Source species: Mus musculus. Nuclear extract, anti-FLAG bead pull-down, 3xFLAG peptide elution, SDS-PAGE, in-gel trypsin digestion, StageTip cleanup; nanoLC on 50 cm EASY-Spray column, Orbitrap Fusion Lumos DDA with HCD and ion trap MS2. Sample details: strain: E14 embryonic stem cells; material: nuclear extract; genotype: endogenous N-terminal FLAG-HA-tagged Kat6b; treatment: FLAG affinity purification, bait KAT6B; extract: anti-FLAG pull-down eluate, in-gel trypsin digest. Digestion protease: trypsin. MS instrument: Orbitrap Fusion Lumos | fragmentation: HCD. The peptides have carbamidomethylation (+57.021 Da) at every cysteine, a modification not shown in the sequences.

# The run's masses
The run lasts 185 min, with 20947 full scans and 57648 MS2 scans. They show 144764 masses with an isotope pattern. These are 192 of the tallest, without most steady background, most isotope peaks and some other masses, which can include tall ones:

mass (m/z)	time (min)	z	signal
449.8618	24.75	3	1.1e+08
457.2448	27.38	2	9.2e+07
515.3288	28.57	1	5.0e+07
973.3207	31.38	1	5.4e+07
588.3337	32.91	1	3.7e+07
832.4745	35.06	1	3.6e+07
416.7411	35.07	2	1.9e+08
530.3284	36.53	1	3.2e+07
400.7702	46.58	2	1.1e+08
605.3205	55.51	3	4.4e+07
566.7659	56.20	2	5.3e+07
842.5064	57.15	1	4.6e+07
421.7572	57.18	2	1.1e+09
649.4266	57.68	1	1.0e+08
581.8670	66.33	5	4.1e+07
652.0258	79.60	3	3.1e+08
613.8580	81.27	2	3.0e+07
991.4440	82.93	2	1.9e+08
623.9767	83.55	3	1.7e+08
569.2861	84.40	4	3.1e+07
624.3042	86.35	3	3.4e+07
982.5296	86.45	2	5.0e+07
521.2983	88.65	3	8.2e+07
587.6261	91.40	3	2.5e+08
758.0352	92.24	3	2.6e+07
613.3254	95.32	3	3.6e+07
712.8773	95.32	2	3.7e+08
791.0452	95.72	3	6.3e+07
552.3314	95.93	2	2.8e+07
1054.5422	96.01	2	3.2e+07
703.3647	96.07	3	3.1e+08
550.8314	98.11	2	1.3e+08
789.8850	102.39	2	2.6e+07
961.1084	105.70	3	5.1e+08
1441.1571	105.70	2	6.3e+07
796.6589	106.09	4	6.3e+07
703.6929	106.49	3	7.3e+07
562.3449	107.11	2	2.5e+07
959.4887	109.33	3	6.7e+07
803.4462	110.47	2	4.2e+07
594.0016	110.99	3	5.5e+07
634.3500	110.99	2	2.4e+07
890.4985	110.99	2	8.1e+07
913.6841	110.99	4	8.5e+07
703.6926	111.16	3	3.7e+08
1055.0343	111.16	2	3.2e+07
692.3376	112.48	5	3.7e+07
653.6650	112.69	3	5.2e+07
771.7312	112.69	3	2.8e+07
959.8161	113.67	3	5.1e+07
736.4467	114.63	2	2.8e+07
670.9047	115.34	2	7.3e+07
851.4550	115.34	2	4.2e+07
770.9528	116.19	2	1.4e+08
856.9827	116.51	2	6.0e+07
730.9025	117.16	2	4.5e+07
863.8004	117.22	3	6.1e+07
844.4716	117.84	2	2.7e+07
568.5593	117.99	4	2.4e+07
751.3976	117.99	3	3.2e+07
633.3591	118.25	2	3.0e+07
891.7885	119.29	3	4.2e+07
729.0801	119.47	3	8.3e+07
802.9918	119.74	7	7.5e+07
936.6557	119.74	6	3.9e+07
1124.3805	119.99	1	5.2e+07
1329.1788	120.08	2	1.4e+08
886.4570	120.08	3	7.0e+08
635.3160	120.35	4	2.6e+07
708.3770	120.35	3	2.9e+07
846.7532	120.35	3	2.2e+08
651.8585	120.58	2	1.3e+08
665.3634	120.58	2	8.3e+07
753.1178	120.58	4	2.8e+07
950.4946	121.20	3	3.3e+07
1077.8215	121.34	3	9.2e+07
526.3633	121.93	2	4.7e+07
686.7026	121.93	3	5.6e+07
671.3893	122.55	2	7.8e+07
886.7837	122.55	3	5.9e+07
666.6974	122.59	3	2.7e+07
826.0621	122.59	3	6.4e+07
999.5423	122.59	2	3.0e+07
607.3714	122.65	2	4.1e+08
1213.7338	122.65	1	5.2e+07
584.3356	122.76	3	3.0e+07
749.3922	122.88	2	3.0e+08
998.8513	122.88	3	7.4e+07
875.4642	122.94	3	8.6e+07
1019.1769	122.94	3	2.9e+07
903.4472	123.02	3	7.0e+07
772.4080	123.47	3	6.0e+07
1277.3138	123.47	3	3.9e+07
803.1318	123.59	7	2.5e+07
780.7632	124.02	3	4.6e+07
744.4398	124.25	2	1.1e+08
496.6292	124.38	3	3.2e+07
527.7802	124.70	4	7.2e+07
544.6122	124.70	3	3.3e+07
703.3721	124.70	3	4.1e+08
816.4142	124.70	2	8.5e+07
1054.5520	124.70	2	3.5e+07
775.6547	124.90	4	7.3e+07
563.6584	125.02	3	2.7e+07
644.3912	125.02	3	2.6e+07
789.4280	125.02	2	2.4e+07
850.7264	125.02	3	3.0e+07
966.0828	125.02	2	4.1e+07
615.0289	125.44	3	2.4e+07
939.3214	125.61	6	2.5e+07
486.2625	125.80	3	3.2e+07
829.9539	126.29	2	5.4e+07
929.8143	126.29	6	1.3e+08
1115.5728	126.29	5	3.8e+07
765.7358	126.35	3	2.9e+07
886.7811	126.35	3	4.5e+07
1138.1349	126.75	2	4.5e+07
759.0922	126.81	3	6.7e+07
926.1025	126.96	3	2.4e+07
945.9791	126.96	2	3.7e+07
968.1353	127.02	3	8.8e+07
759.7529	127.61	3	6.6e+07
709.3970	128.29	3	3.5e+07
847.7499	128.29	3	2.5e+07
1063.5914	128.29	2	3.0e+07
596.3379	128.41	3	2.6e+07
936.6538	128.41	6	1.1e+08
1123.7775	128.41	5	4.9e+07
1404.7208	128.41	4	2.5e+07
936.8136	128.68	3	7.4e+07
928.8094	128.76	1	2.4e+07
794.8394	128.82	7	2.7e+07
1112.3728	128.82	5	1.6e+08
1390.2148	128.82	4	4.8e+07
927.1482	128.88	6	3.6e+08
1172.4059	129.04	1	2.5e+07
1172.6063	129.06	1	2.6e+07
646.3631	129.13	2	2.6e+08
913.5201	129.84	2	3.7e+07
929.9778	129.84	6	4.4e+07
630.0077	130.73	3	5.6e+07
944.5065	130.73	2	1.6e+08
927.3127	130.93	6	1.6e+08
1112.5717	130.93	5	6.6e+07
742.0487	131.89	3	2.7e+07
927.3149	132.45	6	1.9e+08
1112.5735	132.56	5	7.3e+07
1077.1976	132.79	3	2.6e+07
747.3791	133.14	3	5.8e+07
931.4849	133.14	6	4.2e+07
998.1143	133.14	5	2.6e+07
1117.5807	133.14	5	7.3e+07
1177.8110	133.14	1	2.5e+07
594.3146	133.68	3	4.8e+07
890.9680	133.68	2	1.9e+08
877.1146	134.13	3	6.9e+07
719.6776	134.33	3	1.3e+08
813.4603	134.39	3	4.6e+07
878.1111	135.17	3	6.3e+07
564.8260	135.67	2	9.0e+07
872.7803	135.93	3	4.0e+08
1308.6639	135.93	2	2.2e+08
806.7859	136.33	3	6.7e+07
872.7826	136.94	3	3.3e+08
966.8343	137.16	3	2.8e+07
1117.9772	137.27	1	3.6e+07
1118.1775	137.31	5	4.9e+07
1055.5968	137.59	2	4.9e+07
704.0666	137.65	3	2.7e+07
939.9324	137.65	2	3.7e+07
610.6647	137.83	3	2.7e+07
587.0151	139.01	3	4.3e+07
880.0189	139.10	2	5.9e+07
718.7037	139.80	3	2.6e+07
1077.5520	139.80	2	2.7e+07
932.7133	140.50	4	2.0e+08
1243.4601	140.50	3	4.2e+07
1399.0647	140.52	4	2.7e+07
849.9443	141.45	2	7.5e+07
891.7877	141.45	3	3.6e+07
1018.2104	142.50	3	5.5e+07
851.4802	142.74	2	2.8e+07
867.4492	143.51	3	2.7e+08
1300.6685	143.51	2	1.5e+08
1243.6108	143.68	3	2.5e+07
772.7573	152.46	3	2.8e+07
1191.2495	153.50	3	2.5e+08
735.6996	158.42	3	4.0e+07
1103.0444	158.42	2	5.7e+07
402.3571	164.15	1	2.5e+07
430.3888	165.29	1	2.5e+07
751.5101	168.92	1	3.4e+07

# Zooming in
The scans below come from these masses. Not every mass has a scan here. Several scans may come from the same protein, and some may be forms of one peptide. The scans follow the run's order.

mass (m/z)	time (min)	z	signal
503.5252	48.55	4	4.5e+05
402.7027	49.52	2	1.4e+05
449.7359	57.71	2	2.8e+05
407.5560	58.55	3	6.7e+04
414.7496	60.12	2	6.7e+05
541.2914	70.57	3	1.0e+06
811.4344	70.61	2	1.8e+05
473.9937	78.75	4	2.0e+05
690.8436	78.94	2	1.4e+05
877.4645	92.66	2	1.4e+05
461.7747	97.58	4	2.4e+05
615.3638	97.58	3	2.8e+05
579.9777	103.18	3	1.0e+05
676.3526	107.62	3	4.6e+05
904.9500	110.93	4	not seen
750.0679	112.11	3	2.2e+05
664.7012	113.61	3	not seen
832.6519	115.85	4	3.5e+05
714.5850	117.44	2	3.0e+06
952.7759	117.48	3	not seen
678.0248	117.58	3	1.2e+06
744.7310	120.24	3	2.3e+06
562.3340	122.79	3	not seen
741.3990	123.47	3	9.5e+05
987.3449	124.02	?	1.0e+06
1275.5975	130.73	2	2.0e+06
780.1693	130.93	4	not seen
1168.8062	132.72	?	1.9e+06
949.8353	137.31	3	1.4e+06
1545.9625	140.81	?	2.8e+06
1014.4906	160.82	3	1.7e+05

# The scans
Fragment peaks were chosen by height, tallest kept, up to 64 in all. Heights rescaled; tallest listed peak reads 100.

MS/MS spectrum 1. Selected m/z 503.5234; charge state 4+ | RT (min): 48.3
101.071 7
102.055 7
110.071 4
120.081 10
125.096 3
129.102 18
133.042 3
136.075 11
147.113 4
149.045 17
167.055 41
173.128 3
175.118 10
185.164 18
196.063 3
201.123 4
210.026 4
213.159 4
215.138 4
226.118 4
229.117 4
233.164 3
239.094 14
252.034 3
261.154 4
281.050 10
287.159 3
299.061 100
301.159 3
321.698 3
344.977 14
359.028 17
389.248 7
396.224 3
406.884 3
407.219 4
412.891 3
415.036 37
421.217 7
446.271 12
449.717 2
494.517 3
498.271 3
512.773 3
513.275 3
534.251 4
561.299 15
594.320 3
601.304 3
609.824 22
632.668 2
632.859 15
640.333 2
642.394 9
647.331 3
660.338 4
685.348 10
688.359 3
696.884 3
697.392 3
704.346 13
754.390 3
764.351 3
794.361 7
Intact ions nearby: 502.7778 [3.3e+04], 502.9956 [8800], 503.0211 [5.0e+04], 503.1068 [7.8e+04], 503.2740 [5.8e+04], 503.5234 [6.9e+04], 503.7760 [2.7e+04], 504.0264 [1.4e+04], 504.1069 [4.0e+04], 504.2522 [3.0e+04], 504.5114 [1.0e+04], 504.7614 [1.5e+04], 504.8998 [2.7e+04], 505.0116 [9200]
Peaks accounted for:
ion	m/z
y1	175.118
y4	446.271
y6	642.394
y6 2+	321.698
y12 2+	632.859
y13 2+	696.884
b3	421.217
b12 2+	685.348
b5-H2O	601.304
b5-H2O 2+	301.159
Imm-Q	101.071
Imm-Y	136.075
y13 2+ isotope	697.392
Peptide matches: {"TRYPTQSGRPPQPVLASR": 0.90}
Protein: ATP-dependent RNA helicase DDX24 (Ddx24, Q9ESV0)

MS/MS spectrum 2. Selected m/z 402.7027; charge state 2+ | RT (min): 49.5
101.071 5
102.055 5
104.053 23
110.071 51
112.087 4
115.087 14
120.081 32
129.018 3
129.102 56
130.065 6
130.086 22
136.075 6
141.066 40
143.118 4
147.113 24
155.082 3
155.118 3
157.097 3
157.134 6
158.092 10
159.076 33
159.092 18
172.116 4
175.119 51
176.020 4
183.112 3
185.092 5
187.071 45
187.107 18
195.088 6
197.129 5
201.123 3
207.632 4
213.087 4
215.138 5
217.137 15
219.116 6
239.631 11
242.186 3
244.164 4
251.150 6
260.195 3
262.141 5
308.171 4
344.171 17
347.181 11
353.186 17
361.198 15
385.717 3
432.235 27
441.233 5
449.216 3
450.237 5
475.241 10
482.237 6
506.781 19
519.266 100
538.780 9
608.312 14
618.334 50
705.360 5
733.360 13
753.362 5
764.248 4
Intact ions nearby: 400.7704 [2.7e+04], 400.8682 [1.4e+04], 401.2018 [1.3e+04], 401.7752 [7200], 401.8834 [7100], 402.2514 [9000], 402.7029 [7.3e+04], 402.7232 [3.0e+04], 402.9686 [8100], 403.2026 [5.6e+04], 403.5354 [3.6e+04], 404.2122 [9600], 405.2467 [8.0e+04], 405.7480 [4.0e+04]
Peaks accounted for:
ion	m/z
y1	175.119
y2	361.198
y3	432.235
y4	519.266
y5	618.334
y6	733.360
b2	187.071
y1-NH3	158.092
y2-NH3	344.171
a2	159.076
int(VS)	187.107
Imm-R-NH3	112.087
Imm-W	159.092
Peptide matches: {"ADVSAWR": 0.99}
Protein: ATP-dependent RNA helicase DDX24 (Ddx24, Q9ESV0)

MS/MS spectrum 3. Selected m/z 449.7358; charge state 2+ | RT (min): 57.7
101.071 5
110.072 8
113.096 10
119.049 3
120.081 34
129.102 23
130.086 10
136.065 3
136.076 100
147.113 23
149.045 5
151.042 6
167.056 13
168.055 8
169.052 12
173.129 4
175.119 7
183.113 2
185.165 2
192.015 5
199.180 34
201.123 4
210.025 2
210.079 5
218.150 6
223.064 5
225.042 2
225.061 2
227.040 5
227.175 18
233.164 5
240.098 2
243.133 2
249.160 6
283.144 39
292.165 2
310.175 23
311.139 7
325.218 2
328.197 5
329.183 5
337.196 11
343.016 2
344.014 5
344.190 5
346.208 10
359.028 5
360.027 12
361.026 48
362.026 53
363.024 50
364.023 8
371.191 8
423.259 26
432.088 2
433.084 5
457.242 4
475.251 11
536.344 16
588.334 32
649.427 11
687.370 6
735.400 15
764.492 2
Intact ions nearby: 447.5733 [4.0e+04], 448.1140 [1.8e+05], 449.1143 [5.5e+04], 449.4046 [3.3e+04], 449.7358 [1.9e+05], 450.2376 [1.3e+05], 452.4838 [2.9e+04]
Peaks accounted for:
ion	m/z
y1	147.113
y2	218.150
y3	346.208
y4	475.251
y5	588.334
y6	735.400
b2	311.139
y1-H2O	129.102
y1-NH3	130.086
y2-NH3	201.123
y3-H2O	328.197
y3-NH3	329.183
y4-H2O	457.242
a2	283.144
int(LEQ)	371.191
Imm-Q	101.071
Imm-F	120.081
Imm-Y	136.076
Peptide matches: {"YFLEQAK": 0.99}
Protein: Probable ATP-dependent RNA helicase DDX52 (Ddx52, Q8K301)

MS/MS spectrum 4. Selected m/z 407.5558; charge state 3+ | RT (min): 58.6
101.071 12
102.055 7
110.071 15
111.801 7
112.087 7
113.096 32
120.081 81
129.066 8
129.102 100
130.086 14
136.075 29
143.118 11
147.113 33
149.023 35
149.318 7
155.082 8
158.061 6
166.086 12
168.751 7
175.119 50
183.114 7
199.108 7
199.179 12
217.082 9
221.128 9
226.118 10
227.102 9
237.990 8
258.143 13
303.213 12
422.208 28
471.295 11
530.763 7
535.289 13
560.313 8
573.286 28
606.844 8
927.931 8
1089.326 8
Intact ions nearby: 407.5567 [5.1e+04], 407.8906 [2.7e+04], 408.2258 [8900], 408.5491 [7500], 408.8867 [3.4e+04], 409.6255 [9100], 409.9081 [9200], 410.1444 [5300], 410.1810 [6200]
Peaks accounted for:
ion	m/z
y1	147.113
y3	422.208
y4	535.289
y9 2+	560.313
b2	217.082
b5	573.286
y1-H2O	129.102
y1-NH3	130.086
y2-NH3	258.143
y4-CH4SO	471.295
Imm-Q	101.071
Peptide matches: {"TDKLDLLM[+15.9949]QK": 0.99}
Protein: ATP-dependent RNA helicase DDX24 (Ddx24, Q9ESV0)

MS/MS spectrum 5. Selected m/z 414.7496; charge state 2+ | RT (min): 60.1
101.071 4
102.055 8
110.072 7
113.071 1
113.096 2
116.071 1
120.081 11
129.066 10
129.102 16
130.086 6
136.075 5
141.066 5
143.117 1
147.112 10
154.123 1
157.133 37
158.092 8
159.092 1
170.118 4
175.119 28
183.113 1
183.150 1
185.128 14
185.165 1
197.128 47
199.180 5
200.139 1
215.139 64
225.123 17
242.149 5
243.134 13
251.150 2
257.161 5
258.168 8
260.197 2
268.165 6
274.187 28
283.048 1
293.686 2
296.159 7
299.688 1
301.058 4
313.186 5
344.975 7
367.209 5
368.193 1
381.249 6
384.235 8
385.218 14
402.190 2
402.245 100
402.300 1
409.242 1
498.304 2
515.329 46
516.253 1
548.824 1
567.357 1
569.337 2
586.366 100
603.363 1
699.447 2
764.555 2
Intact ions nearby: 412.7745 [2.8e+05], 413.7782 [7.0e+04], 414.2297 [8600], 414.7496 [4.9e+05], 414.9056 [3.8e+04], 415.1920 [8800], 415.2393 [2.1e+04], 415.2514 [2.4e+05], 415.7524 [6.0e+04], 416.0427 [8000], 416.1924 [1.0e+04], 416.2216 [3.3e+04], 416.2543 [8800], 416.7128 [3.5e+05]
Peaks accounted for:
ion	m/z
y1	175.119
y2	274.187
y3	402.245
y4	515.329
y4 2+	258.168
y5	586.366
y5 2+	293.686
y6	699.447
b2	243.134
y1-NH3	158.092
y2-NH3	257.161
y3-H2O	384.235
y3-NH3	385.218
y4-NH3	498.304
y5-NH3	569.337
b2-H2O	225.123
b3-H2O	296.159
b4-H2O	409.242
a1	102.055
a2	215.139
int(LA-CO)	157.133
int(LA)	185.128
int(IQ)	242.149
int(AIQ)	313.186
Imm-Q	101.071
Peptide matches: {"ELAIQVR": 0.99}
Protein: ATP-dependent RNA helicase DDX24 (Ddx24, Q9ESV0)

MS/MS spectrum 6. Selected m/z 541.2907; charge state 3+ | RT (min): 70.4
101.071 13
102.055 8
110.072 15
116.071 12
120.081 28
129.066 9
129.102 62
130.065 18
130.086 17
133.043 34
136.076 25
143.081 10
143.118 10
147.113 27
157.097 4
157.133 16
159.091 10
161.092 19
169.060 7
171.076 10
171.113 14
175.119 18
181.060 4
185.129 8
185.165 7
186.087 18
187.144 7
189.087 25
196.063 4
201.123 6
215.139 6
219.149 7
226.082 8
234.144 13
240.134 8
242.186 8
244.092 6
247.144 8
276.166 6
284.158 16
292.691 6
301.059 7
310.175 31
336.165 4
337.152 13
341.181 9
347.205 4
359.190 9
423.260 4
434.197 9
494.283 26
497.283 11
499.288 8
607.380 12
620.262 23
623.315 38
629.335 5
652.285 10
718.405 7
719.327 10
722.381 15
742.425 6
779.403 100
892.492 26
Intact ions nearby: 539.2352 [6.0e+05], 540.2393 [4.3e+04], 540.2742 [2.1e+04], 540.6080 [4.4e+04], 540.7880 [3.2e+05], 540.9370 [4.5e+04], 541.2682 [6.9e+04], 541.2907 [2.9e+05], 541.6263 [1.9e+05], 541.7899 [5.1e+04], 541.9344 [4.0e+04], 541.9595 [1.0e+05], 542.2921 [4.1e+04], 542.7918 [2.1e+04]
Peaks accounted for:
ion	m/z
y1	147.113
y2	310.175
y3	423.260
y5	607.380
b2	242.186
b4	499.288
y1-H2O	129.102
y1-NH3	130.086
Imm-Q	101.071
Imm-E	102.055
Imm-C(cam)	133.043
Imm-Y	136.076
Peptide matches: {"LKQELCDQIAIYK": 0.90}
Protein: ATP-dependent RNA helicase DDX24 (Ddx24, Q9ESV0)

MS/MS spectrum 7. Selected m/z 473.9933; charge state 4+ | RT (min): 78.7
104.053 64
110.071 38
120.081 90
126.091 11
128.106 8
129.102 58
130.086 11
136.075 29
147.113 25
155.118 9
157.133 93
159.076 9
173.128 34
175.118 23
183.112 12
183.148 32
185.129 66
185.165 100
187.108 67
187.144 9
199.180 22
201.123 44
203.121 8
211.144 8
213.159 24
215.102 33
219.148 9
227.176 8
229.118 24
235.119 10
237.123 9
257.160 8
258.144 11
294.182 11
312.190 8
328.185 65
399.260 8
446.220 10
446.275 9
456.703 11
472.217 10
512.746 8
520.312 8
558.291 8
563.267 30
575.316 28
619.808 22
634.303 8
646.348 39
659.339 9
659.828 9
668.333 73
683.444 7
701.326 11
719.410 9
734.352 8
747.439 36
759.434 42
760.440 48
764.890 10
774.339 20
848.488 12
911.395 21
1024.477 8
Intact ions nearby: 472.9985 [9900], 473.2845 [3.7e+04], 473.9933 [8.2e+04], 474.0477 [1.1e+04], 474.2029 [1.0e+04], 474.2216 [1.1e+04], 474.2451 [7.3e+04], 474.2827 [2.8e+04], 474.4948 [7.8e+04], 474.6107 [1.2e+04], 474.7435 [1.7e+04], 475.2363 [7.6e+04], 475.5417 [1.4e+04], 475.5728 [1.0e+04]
Peaks accounted for:
ion	m/z
y1	147.113
y6	774.339
y7	911.395
y8	1024.477
y8 2+	512.746
y9 2+	563.267
y10 2+	619.808
y11 2+	668.333
b2	213.159
b3	328.185
b5	558.291
y1-H2O	129.102
y1-NH3	130.086
y2-H2O	257.160
y2-NH3	258.144
y11-NH3 2+	659.828
a2	185.165
int(PLT-H2O)	294.182
int(PLT)	312.190
Imm-M	104.053
Imm-H	110.071
Peptide matches: {"VLDVMPLTLHACMHQK": 0.99}
Protein: ATP-dependent RNA helicase DDX24 (Ddx24, Q9ESV0)

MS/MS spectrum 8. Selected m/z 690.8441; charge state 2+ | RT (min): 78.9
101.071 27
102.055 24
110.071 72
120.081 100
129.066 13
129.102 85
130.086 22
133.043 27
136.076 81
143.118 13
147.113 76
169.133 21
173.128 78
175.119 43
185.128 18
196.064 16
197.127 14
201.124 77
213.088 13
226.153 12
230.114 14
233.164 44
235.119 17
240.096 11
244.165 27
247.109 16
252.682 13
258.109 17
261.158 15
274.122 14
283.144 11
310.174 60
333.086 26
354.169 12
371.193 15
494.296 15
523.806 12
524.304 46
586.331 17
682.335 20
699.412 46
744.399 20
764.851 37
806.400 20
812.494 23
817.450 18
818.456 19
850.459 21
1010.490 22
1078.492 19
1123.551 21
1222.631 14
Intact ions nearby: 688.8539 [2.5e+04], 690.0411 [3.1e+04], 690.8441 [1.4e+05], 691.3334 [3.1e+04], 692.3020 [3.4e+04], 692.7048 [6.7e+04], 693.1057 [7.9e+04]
Relative to scan 6, the neutral mass is about 241.18 Da lighter. Recurring here: that scan's y1 and y2. Shifted by that mass: that scan's b4 to 258.109 (b2 here).
Peaks accounted for:
ion	m/z
y1	147.113
y2	310.174
y4	494.296
y7	850.459
y8	1010.490
b2	258.109
b3	371.193
y1-H2O	129.102
y1-NH3	130.086
b2-H2O	240.096
b3-NH3	354.169
a1	101.071
a2	230.114
parent-NH3 2+	682.335
Imm-E	102.055
Imm-C(cam)	133.043
Imm-Y	136.076
Peptide matches: {"QELCDQIAIYK": 0.99}
Protein: ATP-dependent RNA helicase DDX24 (Ddx24, Q9ESV0)

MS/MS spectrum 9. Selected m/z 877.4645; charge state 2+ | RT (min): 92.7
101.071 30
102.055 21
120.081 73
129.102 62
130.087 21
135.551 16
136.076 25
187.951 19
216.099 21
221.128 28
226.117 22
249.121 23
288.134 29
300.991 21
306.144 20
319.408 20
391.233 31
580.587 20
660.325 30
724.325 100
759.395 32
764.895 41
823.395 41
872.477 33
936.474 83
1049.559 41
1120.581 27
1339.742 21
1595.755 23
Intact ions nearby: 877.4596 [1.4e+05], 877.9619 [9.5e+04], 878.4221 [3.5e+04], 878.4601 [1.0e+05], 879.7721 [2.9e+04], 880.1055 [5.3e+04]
Peaks accounted for:
ion	m/z
y7	724.325
y8	823.395
y9	936.474
y10	1049.559
b2	249.121
b3	306.144
y1-H2O	129.102
y1-NH3	130.087
y7-CH4SO	660.325
y8-CH4SO	759.395
y9-CH4SO	872.477
b3-H2O	288.134
a2	221.128
Imm-Q	101.071
Imm-F	120.081
Peptide matches: {"FTGINTAILVGGM[+15.9949]STQK": 0.90}
Protein: ATP-dependent RNA helicase DDX24 (Ddx24, Q9ESV0)

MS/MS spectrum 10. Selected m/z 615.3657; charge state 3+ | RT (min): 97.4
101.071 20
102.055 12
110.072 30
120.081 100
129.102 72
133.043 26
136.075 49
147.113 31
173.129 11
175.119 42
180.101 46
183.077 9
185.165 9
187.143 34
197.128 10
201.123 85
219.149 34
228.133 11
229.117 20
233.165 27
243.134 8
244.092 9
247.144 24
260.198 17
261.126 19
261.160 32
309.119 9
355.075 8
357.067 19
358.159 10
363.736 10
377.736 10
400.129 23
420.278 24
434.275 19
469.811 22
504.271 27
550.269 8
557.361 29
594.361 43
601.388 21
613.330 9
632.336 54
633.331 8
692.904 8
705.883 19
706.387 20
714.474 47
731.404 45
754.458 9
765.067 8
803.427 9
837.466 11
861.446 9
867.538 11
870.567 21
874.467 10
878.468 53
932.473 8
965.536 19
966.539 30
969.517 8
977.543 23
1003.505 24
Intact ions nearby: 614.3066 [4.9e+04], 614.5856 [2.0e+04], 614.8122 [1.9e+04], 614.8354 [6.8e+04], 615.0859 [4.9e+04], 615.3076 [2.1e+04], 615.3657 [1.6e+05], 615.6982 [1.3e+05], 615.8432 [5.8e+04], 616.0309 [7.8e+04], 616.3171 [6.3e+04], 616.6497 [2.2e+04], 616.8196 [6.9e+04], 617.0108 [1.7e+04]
Peaks accounted for:
ion	m/z
y1	175.119
y4	504.271
y5	632.336
y6	731.404
y7	878.468
y8	977.543
b7	754.458
b7 2+	377.736
b8	867.538
b8 2+	434.275
y7-NH3	861.446
Imm-Q	101.071
Imm-E	102.055
Imm-F	120.081
Peptide matches: {"KGFKPPVLVFVQSIER": 0.90}
Protein: Probable ATP-dependent RNA helicase DDX52 (Ddx52, Q8K301)

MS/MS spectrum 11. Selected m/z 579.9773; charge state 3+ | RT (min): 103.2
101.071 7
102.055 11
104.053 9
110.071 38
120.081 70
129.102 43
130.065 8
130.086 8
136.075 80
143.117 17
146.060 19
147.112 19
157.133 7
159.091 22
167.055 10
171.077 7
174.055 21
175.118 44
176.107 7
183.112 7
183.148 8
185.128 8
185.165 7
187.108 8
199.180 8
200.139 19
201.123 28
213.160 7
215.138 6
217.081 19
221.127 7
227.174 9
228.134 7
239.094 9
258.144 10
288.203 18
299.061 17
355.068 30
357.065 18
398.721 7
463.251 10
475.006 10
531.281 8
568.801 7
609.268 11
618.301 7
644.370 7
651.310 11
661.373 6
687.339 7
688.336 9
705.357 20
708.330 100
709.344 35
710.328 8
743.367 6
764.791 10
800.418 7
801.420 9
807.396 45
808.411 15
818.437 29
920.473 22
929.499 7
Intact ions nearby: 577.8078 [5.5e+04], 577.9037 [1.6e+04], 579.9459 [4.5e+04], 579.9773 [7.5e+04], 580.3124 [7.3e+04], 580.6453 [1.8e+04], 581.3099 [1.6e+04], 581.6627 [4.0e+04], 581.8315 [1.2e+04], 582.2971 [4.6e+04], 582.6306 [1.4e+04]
Relative to scan 9, this peptide measures about 16.00 Da lighter. Moved by the same mass: that scan's y7 to 708.330, y8 to 807.396, y9 to 920.473.
Peaks accounted for:
ion	m/z
y1	147.112
y4	463.251
y6	651.310
y7	708.330
y8	807.396
y9	920.473
b7	705.357
b8	818.437
y1-H2O	129.102
y1-NH3	130.086
y2-NH3	258.144
b7-H2O	687.339
b7-NH3	688.336
b8-H2O	800.418
b8-NH3	801.420
a2	221.127
Imm-Q	101.071
Imm-M	104.053
Imm-F	120.081
Peptide matches: {"FTGINTAILVGGMSTQK": 0.90}
Protein: ATP-dependent RNA helicase DDX24 (Ddx24, Q9ESV0)

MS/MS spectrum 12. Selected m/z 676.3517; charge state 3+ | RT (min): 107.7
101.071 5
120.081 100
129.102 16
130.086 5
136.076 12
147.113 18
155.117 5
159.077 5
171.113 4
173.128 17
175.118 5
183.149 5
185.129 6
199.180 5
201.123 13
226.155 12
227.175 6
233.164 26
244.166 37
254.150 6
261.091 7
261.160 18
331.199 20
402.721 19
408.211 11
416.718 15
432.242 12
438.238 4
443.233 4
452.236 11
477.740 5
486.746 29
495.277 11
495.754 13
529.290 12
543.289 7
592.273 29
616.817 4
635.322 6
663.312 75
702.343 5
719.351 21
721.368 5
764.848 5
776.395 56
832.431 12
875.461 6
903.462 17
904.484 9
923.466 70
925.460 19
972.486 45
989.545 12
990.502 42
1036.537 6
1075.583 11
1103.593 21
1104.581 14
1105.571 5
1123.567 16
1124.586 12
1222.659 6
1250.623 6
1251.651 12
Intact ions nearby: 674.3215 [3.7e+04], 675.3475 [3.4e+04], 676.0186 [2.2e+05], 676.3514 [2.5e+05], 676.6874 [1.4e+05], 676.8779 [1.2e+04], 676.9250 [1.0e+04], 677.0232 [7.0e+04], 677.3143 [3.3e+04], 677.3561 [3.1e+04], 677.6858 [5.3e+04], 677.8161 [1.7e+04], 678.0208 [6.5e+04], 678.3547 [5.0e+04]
Peaks accounted for:
ion	m/z
y1	147.113
y2	244.166
y3	331.199
y4	432.242
y5	592.273
y6	663.312
y7	776.395
y8	923.466
y9	1036.537
y10	1123.567
b2	159.077
b6	719.351
b7	832.431
b7 2+	416.718
b8	903.462
b8 2+	452.236
b9	990.502
b9 2+	495.754
b10	1103.593
y1-H2O	129.102
y1-NH3	130.086
y2-H2O	226.155
y10-H2O	1105.571
b7-NH3 2+	408.211
b8-H2O 2+	443.233
b9-H2O	972.486
b9-H2O 2+	486.746
b10-H2O 2+	543.289
b11-H2O 2+	616.817
a10	1075.583
int(SI-CO)	173.128
int(LA)	185.129
int(SI)	201.123
int(IF-CO)	233.164
int(IF)	261.160
Imm-Q	101.071
Imm-F	120.081
Peptide matches: {"TGFREQLASIFLACTSPK at M+1": 0.99}
Protein: Probable ATP-dependent RNA helicase DDX52 (Ddx52, Q8K301)

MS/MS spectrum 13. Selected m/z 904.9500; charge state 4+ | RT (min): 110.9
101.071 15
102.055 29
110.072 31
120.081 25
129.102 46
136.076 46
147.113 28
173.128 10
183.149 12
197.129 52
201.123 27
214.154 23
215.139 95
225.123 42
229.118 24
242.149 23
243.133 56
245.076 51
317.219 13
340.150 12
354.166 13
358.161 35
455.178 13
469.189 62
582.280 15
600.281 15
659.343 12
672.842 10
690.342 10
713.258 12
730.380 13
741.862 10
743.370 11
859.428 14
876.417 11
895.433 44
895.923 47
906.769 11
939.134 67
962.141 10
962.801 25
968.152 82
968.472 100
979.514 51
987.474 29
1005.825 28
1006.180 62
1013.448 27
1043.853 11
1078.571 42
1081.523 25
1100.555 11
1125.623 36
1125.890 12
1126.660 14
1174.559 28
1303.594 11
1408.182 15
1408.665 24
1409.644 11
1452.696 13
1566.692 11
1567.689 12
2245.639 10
Peaks accounted for:
ion	m/z
y1	147.113
y5	690.342
y7	876.417
y8	1013.448
y23 3+	906.769
y24 2+	1408.182
y24 3+	939.134
y25 3+	968.152
y26 3+	1005.825
b2	243.133
b5	600.281
y1-H2O	129.102
b2-H2O	225.123
b3-H2O	354.166
b4-H2O	469.189
b5-H2O	582.280
a1	102.055
a2	215.139
int(LED-H2O)	340.150
int(LED)	358.161
Imm-Q	101.071
Imm-H	110.072
Imm-Y	136.076
Peptide matches: {"ELEDLLSPLEESVKEQSGTIYLQHADEEREK at M+2": 0.50, "ELEDLLSPLEESVKEQSGTIYLQ[+0.9840]HADEEREK at M+1": 0.20, "ELEDLLSPLEESVKEQ[+0.9840]SGTIYLQHADEEREK at M+1": 0.20}
Protein: Nuclear pore glycoprotein p62 (Nup62, Q63850)

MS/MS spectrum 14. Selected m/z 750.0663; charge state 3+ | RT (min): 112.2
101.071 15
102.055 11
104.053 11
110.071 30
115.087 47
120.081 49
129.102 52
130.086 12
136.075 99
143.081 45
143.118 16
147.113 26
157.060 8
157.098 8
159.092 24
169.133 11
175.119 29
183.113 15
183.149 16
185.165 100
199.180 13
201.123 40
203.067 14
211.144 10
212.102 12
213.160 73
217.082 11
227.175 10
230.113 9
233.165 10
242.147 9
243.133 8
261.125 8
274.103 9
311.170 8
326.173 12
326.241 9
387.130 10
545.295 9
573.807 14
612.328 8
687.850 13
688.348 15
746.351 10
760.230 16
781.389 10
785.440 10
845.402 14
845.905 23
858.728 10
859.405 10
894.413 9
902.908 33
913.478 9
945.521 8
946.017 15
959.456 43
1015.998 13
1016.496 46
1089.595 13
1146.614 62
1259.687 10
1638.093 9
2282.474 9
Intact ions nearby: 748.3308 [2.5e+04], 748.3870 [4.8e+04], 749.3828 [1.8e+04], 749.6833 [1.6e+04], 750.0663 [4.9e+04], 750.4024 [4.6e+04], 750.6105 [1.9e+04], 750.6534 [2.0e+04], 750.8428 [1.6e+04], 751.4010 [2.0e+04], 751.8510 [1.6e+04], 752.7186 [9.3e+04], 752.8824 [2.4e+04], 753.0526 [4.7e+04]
Peaks accounted for:
ion	m/z
y1	147.113
y9	1089.595
y9 2+	545.295
y10	1146.614
y10 2+	573.807
y11	1259.687
y17 2+	945.521
b2	143.081
b3	230.113
y1-H2O	129.102
y1-NH3	130.086
b3-H2O	212.102
a2	115.087
int(SEG)	274.103
Imm-E	102.055
Imm-M	104.053
Imm-F	120.081
y17 2+ isotope	946.017
Peptide matches: {"AASEGLSLM[+15.9949]LIGPEDVINFKK": 0.90}
Protein: ATP-dependent RNA helicase DDX24 (Ddx24, Q9ESV0)

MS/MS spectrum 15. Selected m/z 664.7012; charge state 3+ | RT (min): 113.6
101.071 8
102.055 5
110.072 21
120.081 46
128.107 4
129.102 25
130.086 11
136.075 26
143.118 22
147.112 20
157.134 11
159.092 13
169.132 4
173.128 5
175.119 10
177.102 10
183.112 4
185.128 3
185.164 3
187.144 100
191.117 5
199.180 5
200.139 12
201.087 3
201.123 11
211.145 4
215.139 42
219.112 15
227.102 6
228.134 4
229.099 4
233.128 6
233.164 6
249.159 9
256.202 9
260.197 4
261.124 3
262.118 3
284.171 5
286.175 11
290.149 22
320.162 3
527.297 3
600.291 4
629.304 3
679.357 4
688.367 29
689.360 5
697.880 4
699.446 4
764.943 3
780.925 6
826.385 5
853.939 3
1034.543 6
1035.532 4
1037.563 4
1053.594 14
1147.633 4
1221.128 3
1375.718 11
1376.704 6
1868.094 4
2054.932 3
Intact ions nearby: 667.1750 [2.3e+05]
Peaks accounted for:
ion	m/z
y1	147.112
y2	284.171
y8	1034.543
y9	1147.633
y11	1375.718
y11 2+	688.367
b2	215.139
b3	286.175
y1-H2O	129.102
y1-NH3	130.086
y11-H2O 2+	679.357
a2	187.144
int(LA-CO)	157.134
int(LA)	185.128
int(AF-CO)	191.117
int(IP)	211.145
int(AF)	219.112
int(PM)	229.099
int(AFA)	290.149
int(VLQW)	527.297
Imm-Q	101.071
Imm-H	110.072
Imm-F	120.081
Imm-W	159.092
Peptide matches: {"TLAFAIPMIHSVLQWHK": 0.90}
Protein: ATP-dependent RNA helicase DDX24 (Ddx24, Q9ESV0)

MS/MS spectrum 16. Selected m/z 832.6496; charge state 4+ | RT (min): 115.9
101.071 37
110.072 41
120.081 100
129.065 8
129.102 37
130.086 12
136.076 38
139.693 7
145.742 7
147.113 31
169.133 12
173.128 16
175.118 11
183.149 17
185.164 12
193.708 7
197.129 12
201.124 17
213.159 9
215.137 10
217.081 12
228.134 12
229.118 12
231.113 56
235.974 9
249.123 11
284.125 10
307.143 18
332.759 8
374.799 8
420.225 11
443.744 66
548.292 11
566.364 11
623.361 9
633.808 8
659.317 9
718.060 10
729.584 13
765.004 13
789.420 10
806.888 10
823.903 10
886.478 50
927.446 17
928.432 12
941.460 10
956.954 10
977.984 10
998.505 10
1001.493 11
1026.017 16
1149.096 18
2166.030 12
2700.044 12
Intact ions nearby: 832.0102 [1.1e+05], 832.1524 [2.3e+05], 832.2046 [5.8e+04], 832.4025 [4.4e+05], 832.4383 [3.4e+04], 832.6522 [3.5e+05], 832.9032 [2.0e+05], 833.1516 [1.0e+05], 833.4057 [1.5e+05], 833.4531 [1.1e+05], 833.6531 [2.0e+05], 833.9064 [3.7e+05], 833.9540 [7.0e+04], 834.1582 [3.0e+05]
Peaks accounted for:
ion	m/z
y1	147.113
y2	307.143
y3	420.225
y4	548.292
y6	789.420
y7	886.478
y7 2+	443.744
b17 2+	927.446
y1-H2O	129.102
y1-NH3	130.086
y5-NH3	659.317
int(PAD)	284.125
Imm-Q	101.071
Imm-H	110.072
Peptide matches: {"MAQDLKDIIEHLNM[+15.9949]AGGPADTSDPLQQICK at M+2": 0.65, "M[+15.9949]AQDLKDIIEHLNMAGGPADTSDPLQQICK at M+2": 0.20}
Protein: Nuclear pore glycoprotein p62 (Nup62, Q63850)

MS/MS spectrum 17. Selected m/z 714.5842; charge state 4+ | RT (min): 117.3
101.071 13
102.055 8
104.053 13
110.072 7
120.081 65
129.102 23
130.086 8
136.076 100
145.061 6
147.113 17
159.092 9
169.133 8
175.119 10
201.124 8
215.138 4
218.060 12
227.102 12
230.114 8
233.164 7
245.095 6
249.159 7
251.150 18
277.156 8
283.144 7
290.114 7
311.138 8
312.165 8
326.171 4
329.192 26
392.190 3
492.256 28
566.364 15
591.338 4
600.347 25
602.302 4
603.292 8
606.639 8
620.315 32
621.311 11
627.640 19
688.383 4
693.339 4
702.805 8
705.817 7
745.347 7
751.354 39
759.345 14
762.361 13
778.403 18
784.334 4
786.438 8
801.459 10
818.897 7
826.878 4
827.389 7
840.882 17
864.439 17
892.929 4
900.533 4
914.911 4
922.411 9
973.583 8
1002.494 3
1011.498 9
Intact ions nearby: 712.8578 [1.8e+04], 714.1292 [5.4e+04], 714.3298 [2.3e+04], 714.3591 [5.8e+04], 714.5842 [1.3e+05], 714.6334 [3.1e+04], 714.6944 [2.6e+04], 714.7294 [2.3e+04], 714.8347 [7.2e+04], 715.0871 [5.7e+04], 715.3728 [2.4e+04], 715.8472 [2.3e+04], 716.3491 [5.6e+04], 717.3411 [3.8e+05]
Peaks accounted for:
ion	m/z
y1	175.119
y3	329.192
y4	492.256
y5	620.315
y6	751.354
y7	864.439
y8	1011.498
b2	251.150
b11 2+	702.805
b12 2+	759.345
b13 2+	840.882
b14 2+	922.411
y3-NH3	312.165
y5-NH3	603.292
int(LY-CO)	249.159
int(LY)	277.156
int(YF-CO)	283.144
int(YF)	311.138
Imm-Q	101.071
Imm-E	102.055
Imm-M	104.053
Imm-H	110.072
Imm-F	120.081
Imm-Y	136.076
Peptide matches: {"IHCETDEKDLYLYYFLMQYPGR at M+1": 0.99}
Protein: ATP-dependent RNA helicase DDX24 (Ddx24, Q9ESV0)

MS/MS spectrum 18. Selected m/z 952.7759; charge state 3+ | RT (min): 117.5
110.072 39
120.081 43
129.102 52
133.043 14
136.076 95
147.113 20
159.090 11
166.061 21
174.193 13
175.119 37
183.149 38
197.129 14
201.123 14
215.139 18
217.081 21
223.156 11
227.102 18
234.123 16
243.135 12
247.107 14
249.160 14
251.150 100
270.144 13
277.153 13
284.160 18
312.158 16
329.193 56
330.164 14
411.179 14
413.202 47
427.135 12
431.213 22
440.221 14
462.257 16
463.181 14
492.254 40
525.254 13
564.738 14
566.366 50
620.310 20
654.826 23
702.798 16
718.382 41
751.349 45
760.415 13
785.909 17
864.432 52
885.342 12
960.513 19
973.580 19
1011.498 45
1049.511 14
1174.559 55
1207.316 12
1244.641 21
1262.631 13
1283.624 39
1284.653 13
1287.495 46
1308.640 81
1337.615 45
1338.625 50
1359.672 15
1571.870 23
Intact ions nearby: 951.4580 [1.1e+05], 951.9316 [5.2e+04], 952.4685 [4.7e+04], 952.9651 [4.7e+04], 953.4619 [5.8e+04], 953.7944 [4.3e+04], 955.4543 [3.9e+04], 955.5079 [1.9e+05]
Peaks accounted for:
ion	m/z
y1	175.119
y3	329.193
y4	492.254
y5	620.310
y6	751.349
y7	864.432
y8	1011.498
y9	1174.559
y10	1337.615
b2	251.150
b3	411.179
b7	885.342
b9 2+	564.738
b11 2+	702.798
a2	223.156
int(TD)	217.081
int(LY-CO)	249.160
int(LY)	277.153
int(HCE)	427.135
Imm-H	110.072
Imm-F	120.081
Imm-C(cam)	133.043
Imm-Y	136.076
y10 isotope	1338.625
Peptide matches: {"IHCETDEKDLYLYYFLMQYPGR at M+2": 0.99}
Protein: ATP-dependent RNA helicase DDX24 (Ddx24, Q9ESV0)

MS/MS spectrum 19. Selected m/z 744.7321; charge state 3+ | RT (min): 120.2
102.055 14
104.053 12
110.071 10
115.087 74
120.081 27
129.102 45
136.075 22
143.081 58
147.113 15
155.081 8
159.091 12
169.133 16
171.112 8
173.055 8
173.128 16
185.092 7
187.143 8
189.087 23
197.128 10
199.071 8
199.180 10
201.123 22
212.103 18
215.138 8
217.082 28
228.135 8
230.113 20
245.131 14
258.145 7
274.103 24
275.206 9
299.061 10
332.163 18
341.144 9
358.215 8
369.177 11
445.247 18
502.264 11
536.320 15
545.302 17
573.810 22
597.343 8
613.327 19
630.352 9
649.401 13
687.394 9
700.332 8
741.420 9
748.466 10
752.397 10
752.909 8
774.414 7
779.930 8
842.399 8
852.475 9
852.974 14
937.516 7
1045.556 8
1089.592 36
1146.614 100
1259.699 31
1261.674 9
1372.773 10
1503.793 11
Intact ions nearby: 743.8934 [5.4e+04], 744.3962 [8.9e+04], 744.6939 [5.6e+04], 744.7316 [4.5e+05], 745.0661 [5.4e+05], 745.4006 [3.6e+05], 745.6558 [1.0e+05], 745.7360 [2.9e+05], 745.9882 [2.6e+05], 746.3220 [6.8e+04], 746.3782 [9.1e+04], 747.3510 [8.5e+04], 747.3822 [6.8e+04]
Compared with scan 14, this peptide measures about 16.00 Da lighter. Recurring here: that scan's b2, b3, y1, y9, y9 2+, y10, y10 2+ and y11. Shifted by that mass, divided by the ion's charge: scan 14's y17 2+ to 937.516.
Peaks accounted for:
ion	m/z
y1	147.113
y2	275.206
y4	536.320
y5	649.401
y6	748.466
y9	1089.592
y9 2+	545.302
y10	1146.614
y10 2+	573.810
y11	1259.699
y11 2+	630.352
y12	1372.773
y15 2+	852.475
y17 2+	937.516
y19 2+	1045.556
b2	143.081
b3	230.113
y1-H2O	129.102
b3-H2O	212.103
b4-H2O	341.144
b9-H2O	842.399
a2	115.087
int(GP)	155.081
int(GL)	171.112
int(LS-CO)	173.128
int(SE-CO)	189.087
int(SE-H2O)	199.071
int(LS)	201.123
int(SE)	217.082
int(IN)	228.135
int(LM)	245.131
int(GLS)	258.145
int(SEG)	274.103
int(SLM)	332.163
int(LML)	358.215
int(LSLM)	445.247
Imm-E	102.055
Imm-M	104.053
Imm-F	120.081
y15 2+ isotope	852.974
Peptide matches: {"AASEGLSLMLIGPEDVINFKK": 0.99}
Protein: ATP-dependent RNA helicase DDX24 (Ddx24, Q9ESV0)

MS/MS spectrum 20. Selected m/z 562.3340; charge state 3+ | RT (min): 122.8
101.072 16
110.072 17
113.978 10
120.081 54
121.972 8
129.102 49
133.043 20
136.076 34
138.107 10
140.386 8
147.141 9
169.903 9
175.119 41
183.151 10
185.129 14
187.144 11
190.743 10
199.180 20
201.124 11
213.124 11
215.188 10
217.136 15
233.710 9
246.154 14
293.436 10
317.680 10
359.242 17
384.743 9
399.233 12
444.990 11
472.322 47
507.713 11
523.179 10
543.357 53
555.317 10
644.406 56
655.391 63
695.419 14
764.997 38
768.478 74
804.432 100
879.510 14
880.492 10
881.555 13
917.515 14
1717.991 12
Peaks accounted for:
ion	m/z
y1	175.119
y2	246.154
y3	359.242
y4	472.322
y5	543.357
y6	644.406
y7	804.432
y8	917.515
b6	655.391
b7	768.478
b7 2+	384.743
b8	881.555
b3-H2O 2+	120.081
a2	101.072
int(AL)	185.129
Imm-C(cam)	133.043
Peptide matches: {"AGKIWVLICTALLAR": 0.99}
Protein: Probable ATP-dependent RNA helicase DDX52 (Ddx52, Q8K301)

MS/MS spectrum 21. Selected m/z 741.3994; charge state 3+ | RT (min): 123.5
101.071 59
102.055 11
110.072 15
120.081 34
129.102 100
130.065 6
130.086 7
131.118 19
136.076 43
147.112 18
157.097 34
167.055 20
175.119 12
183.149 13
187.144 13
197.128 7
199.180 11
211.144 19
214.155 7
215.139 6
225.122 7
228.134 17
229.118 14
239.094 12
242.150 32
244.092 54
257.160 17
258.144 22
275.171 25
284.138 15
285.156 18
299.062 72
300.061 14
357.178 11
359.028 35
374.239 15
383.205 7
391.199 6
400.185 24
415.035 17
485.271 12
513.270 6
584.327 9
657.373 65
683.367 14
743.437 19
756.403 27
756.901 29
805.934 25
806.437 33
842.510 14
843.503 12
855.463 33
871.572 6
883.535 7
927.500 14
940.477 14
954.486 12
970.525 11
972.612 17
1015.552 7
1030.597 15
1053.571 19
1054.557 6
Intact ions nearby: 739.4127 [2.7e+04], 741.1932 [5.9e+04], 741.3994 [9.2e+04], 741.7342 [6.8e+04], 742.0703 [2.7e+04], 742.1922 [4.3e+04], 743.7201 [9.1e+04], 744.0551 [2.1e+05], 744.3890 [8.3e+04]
Peaks accounted for:
ion	m/z
y1	147.112
y19 2+	1054.557
b2	228.134
b3	285.156
y1-H2O	129.102
y1-NH3	130.086
b6-H2O	584.327
a3	257.160
Imm-E	102.055
Imm-F	120.081
Imm-Y	136.076
Peptide matches: {"NIGLGFKTPREAIEGTYIDK": 0.60, "something else": 0.40}

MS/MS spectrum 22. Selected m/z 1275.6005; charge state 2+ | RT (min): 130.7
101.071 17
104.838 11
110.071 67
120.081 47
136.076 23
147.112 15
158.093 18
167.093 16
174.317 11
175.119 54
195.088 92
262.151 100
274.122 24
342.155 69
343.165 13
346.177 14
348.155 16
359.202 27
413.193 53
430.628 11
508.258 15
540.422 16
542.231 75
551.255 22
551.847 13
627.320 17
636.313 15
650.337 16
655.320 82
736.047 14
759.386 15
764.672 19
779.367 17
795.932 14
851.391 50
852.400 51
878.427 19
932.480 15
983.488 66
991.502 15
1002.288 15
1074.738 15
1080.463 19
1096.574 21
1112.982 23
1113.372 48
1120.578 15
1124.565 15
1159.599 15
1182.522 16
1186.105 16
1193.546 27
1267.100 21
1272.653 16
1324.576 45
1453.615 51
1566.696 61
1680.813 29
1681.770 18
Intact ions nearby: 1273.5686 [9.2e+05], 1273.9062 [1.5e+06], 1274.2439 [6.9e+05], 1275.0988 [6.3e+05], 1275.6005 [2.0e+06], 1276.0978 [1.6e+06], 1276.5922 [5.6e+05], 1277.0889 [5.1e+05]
Peaks accounted for:
ion	m/z
y1	175.119
y2	262.151
y3	359.202
y5	636.313
y7	851.391
y9	1080.463
y10	1193.546
y11	1324.576
y12	1453.615
y13	1566.696
b2	195.088
b3	342.155
b4	413.193
b5	542.231
b6	655.320
b9	983.488
b10	1096.574
y1-NH3	158.093
b8-H2O	852.400
b15-H2O	1680.813
b15-NH3	1681.770
a2	167.093
a6	627.320
int(FAE)	348.155
Imm-Q	101.071
Imm-H	110.071
Imm-F	120.081
Imm-Y	136.076
Peptide matches: {"GHFAELSQLLEMLNDSQYNPSR at M+1": 0.99}
Protein: ATP-dependent RNA helicase DDX24 (Ddx24, Q9ESV0)

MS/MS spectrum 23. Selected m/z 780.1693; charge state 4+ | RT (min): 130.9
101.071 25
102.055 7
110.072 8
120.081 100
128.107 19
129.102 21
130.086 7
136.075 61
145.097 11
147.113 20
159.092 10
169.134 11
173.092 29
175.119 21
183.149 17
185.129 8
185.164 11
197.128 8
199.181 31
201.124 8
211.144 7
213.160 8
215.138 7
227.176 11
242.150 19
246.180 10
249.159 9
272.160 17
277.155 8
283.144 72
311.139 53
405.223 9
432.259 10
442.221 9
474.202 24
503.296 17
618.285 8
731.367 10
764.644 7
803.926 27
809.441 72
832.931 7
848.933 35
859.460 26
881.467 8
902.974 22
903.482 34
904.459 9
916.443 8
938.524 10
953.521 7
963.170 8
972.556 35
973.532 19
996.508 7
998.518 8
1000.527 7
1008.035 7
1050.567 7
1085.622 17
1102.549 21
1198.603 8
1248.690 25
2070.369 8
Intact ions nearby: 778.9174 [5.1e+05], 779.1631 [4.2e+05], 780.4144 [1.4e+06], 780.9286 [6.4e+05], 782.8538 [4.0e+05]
Peaks accounted for:
ion	m/z
y1	175.119
y7	809.441
y7 2+	405.223
y14 2+	803.926
y16 2+	902.974
b2	227.176
b9	938.524
y18-NH3 2+	1008.035
a2	199.181
Imm-Q	101.071
Imm-H	110.072
Imm-F	120.081
y16 2+ isotope	903.482
Peptide matches: {"LLQNILDAGFQVPTPIQM[+15.9949]QAIPVMLHGR at M+1": 0.30, "LLQNILDAGFQ[+0.9840]VPTPIQM[+15.9949]QAIPVMLHGR": 0.15, "LLQN[+0.9840]ILDAGFQVPTPIQM[+15.9949]QAIPVMLHGR": 0.10, "something else": 0.45}
Protein: Probable ATP-dependent RNA helicase DDX52 (Ddx52, Q8K301), if the peptide is right

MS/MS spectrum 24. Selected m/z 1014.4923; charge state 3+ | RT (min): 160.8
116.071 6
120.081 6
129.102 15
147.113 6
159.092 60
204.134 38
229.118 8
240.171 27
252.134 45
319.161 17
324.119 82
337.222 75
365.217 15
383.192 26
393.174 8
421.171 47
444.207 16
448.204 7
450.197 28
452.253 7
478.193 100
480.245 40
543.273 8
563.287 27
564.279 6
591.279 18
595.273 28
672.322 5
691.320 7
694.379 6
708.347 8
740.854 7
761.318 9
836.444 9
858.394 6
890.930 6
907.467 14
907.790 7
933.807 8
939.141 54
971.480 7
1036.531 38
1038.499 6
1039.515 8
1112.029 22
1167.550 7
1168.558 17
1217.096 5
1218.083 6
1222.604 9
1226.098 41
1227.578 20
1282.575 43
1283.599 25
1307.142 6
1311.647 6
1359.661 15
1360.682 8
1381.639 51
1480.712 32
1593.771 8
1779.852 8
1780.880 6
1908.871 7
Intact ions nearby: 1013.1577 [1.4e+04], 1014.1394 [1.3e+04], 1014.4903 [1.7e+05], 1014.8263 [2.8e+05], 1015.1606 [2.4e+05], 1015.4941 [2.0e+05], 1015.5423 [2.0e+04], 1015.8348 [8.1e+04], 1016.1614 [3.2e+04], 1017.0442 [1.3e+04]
Peaks accounted for:
ion	m/z
y1	147.113
y2	204.134
y3	319.161
y4	448.204
y5	595.273
y6	708.347
y7	836.444
y9	1038.499
y10	1167.550
y11	1282.575
y12	1381.639
y12 2+	691.320
y13	1480.712
y13 2+	740.854
y14	1593.771
y15	1779.852
y19 2+	1112.029
y21 2+	1226.098
y24 2+	1359.661
y25 3+	939.141
b3	324.119
b4	421.171
b5	478.193
b6	591.279
y1-H2O	129.102
y21-H2O 2+	1217.096
a4	393.174
a5	450.197
int(ID)	229.118
int(PPG)	252.134
int(PPGI)	365.217
int(PGID)	383.192
int(DLTN)	444.207
int(PPGID)	480.245
Imm-F	120.081
Imm-W	159.092
Peptide matches: {"[-17.0265]-QDPPGIDLTNVEWLVVDESDKLFEDGK": 0.99}
Protein: Probable ATP-dependent RNA helicase DDX52 (Ddx52, Q8K301)

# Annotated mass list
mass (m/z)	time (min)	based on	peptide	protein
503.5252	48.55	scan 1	TRYPTQSGRPPQPVLASR	Ddx24
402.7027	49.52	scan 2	ADVSAWR	Ddx24
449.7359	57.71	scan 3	YFLEQAK	Ddx52
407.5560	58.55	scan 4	TDKLDLLM[+15.9949]QK	Ddx24
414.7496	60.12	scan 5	ELAIQVR	Ddx24
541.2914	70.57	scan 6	LKQELCDQIAIYK	Ddx24
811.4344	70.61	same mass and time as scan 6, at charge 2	LKQELCDQIAIYK	Ddx24
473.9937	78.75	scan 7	VLDVMPLTLHACMHQK	Ddx24
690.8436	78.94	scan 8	QELCDQIAIYK	Ddx24
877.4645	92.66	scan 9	FTGINTAILVGGM[+15.9949]STQK	Ddx24
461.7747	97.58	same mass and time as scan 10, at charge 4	KGFKPPVLVFVQSIER	Ddx52
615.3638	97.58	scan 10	KGFKPPVLVFVQSIER	Ddx52
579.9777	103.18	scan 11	FTGINTAILVGGMSTQK	Ddx24
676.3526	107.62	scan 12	TGFREQLASIFLACTSPK at M+1	Ddx52
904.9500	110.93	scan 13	ELEDLLSPLEESVKEQSGTIYLQHADEEREK at M+2 (uncertain)	Nup62
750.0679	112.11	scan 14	AASEGLSLM[+15.9949]LIGPEDVINFKK	Ddx24
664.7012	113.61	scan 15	TLAFAIPMIHSVLQWHK	Ddx24
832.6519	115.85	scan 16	MAQDLKDIIEHLNM[+15.9949]AGGPADTSDPLQQICK at M+2 (site uncertain)	Nup62
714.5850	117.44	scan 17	IHCETDEKDLYLYYFLMQYPGR at M+1	Ddx24
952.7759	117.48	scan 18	IHCETDEKDLYLYYFLMQYPGR at M+2	Ddx24
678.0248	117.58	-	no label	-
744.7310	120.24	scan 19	AASEGLSLMLIGPEDVINFKK	Ddx24
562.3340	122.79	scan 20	AGKIWVLICTALLAR	Ddx52
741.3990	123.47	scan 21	NIGLGFKTPREAIEGTYIDK (uncertain)	-
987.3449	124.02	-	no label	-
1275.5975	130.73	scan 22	GHFAELSQLLEMLNDSQYNPSR at M+1	Ddx24
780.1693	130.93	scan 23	LLQNILDAGFQVPTPIQM[+15.9949]QAIPVMLHGR at M+1 (only a guess)	Ddx52, if the peptide is right
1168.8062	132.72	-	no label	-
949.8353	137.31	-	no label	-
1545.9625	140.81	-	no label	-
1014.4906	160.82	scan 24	[-17.0265]-QDPPGIDLTNVEWLVVDESDKLFEDGK	Ddx52

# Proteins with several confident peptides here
- Scans 1, 2, 4, 5, 6, 7, 8, 9, 11, 14, 15, 17, 18, 19 and 22: 12 peptides of ATP-dependent RNA helicase DDX24 (Ddx24, Q9ESV0). These scans cover residues 190-196, 245-261, 369-381, 398-404, 413-429, 480-501, 532-541, 568-589, 609-624, 681-701 and 807-824 of its 857 residues.
- Scans 3, 10, 12, 20 and 24: 5 peptides of Probable ATP-dependent RNA helicase DDX52 (Ddx52, Q8K301). These scans cover residues 303-347, 410-425, 461-475 and 573-579 of its 598 residues. Scan 23 may belong here too.
- Scans 13 and 16: 2 peptides of Nuclear pore glycoprotein p62 (Nup62, Q63850). These scans cover residues 406-436 and 451-480 of its 526 residues.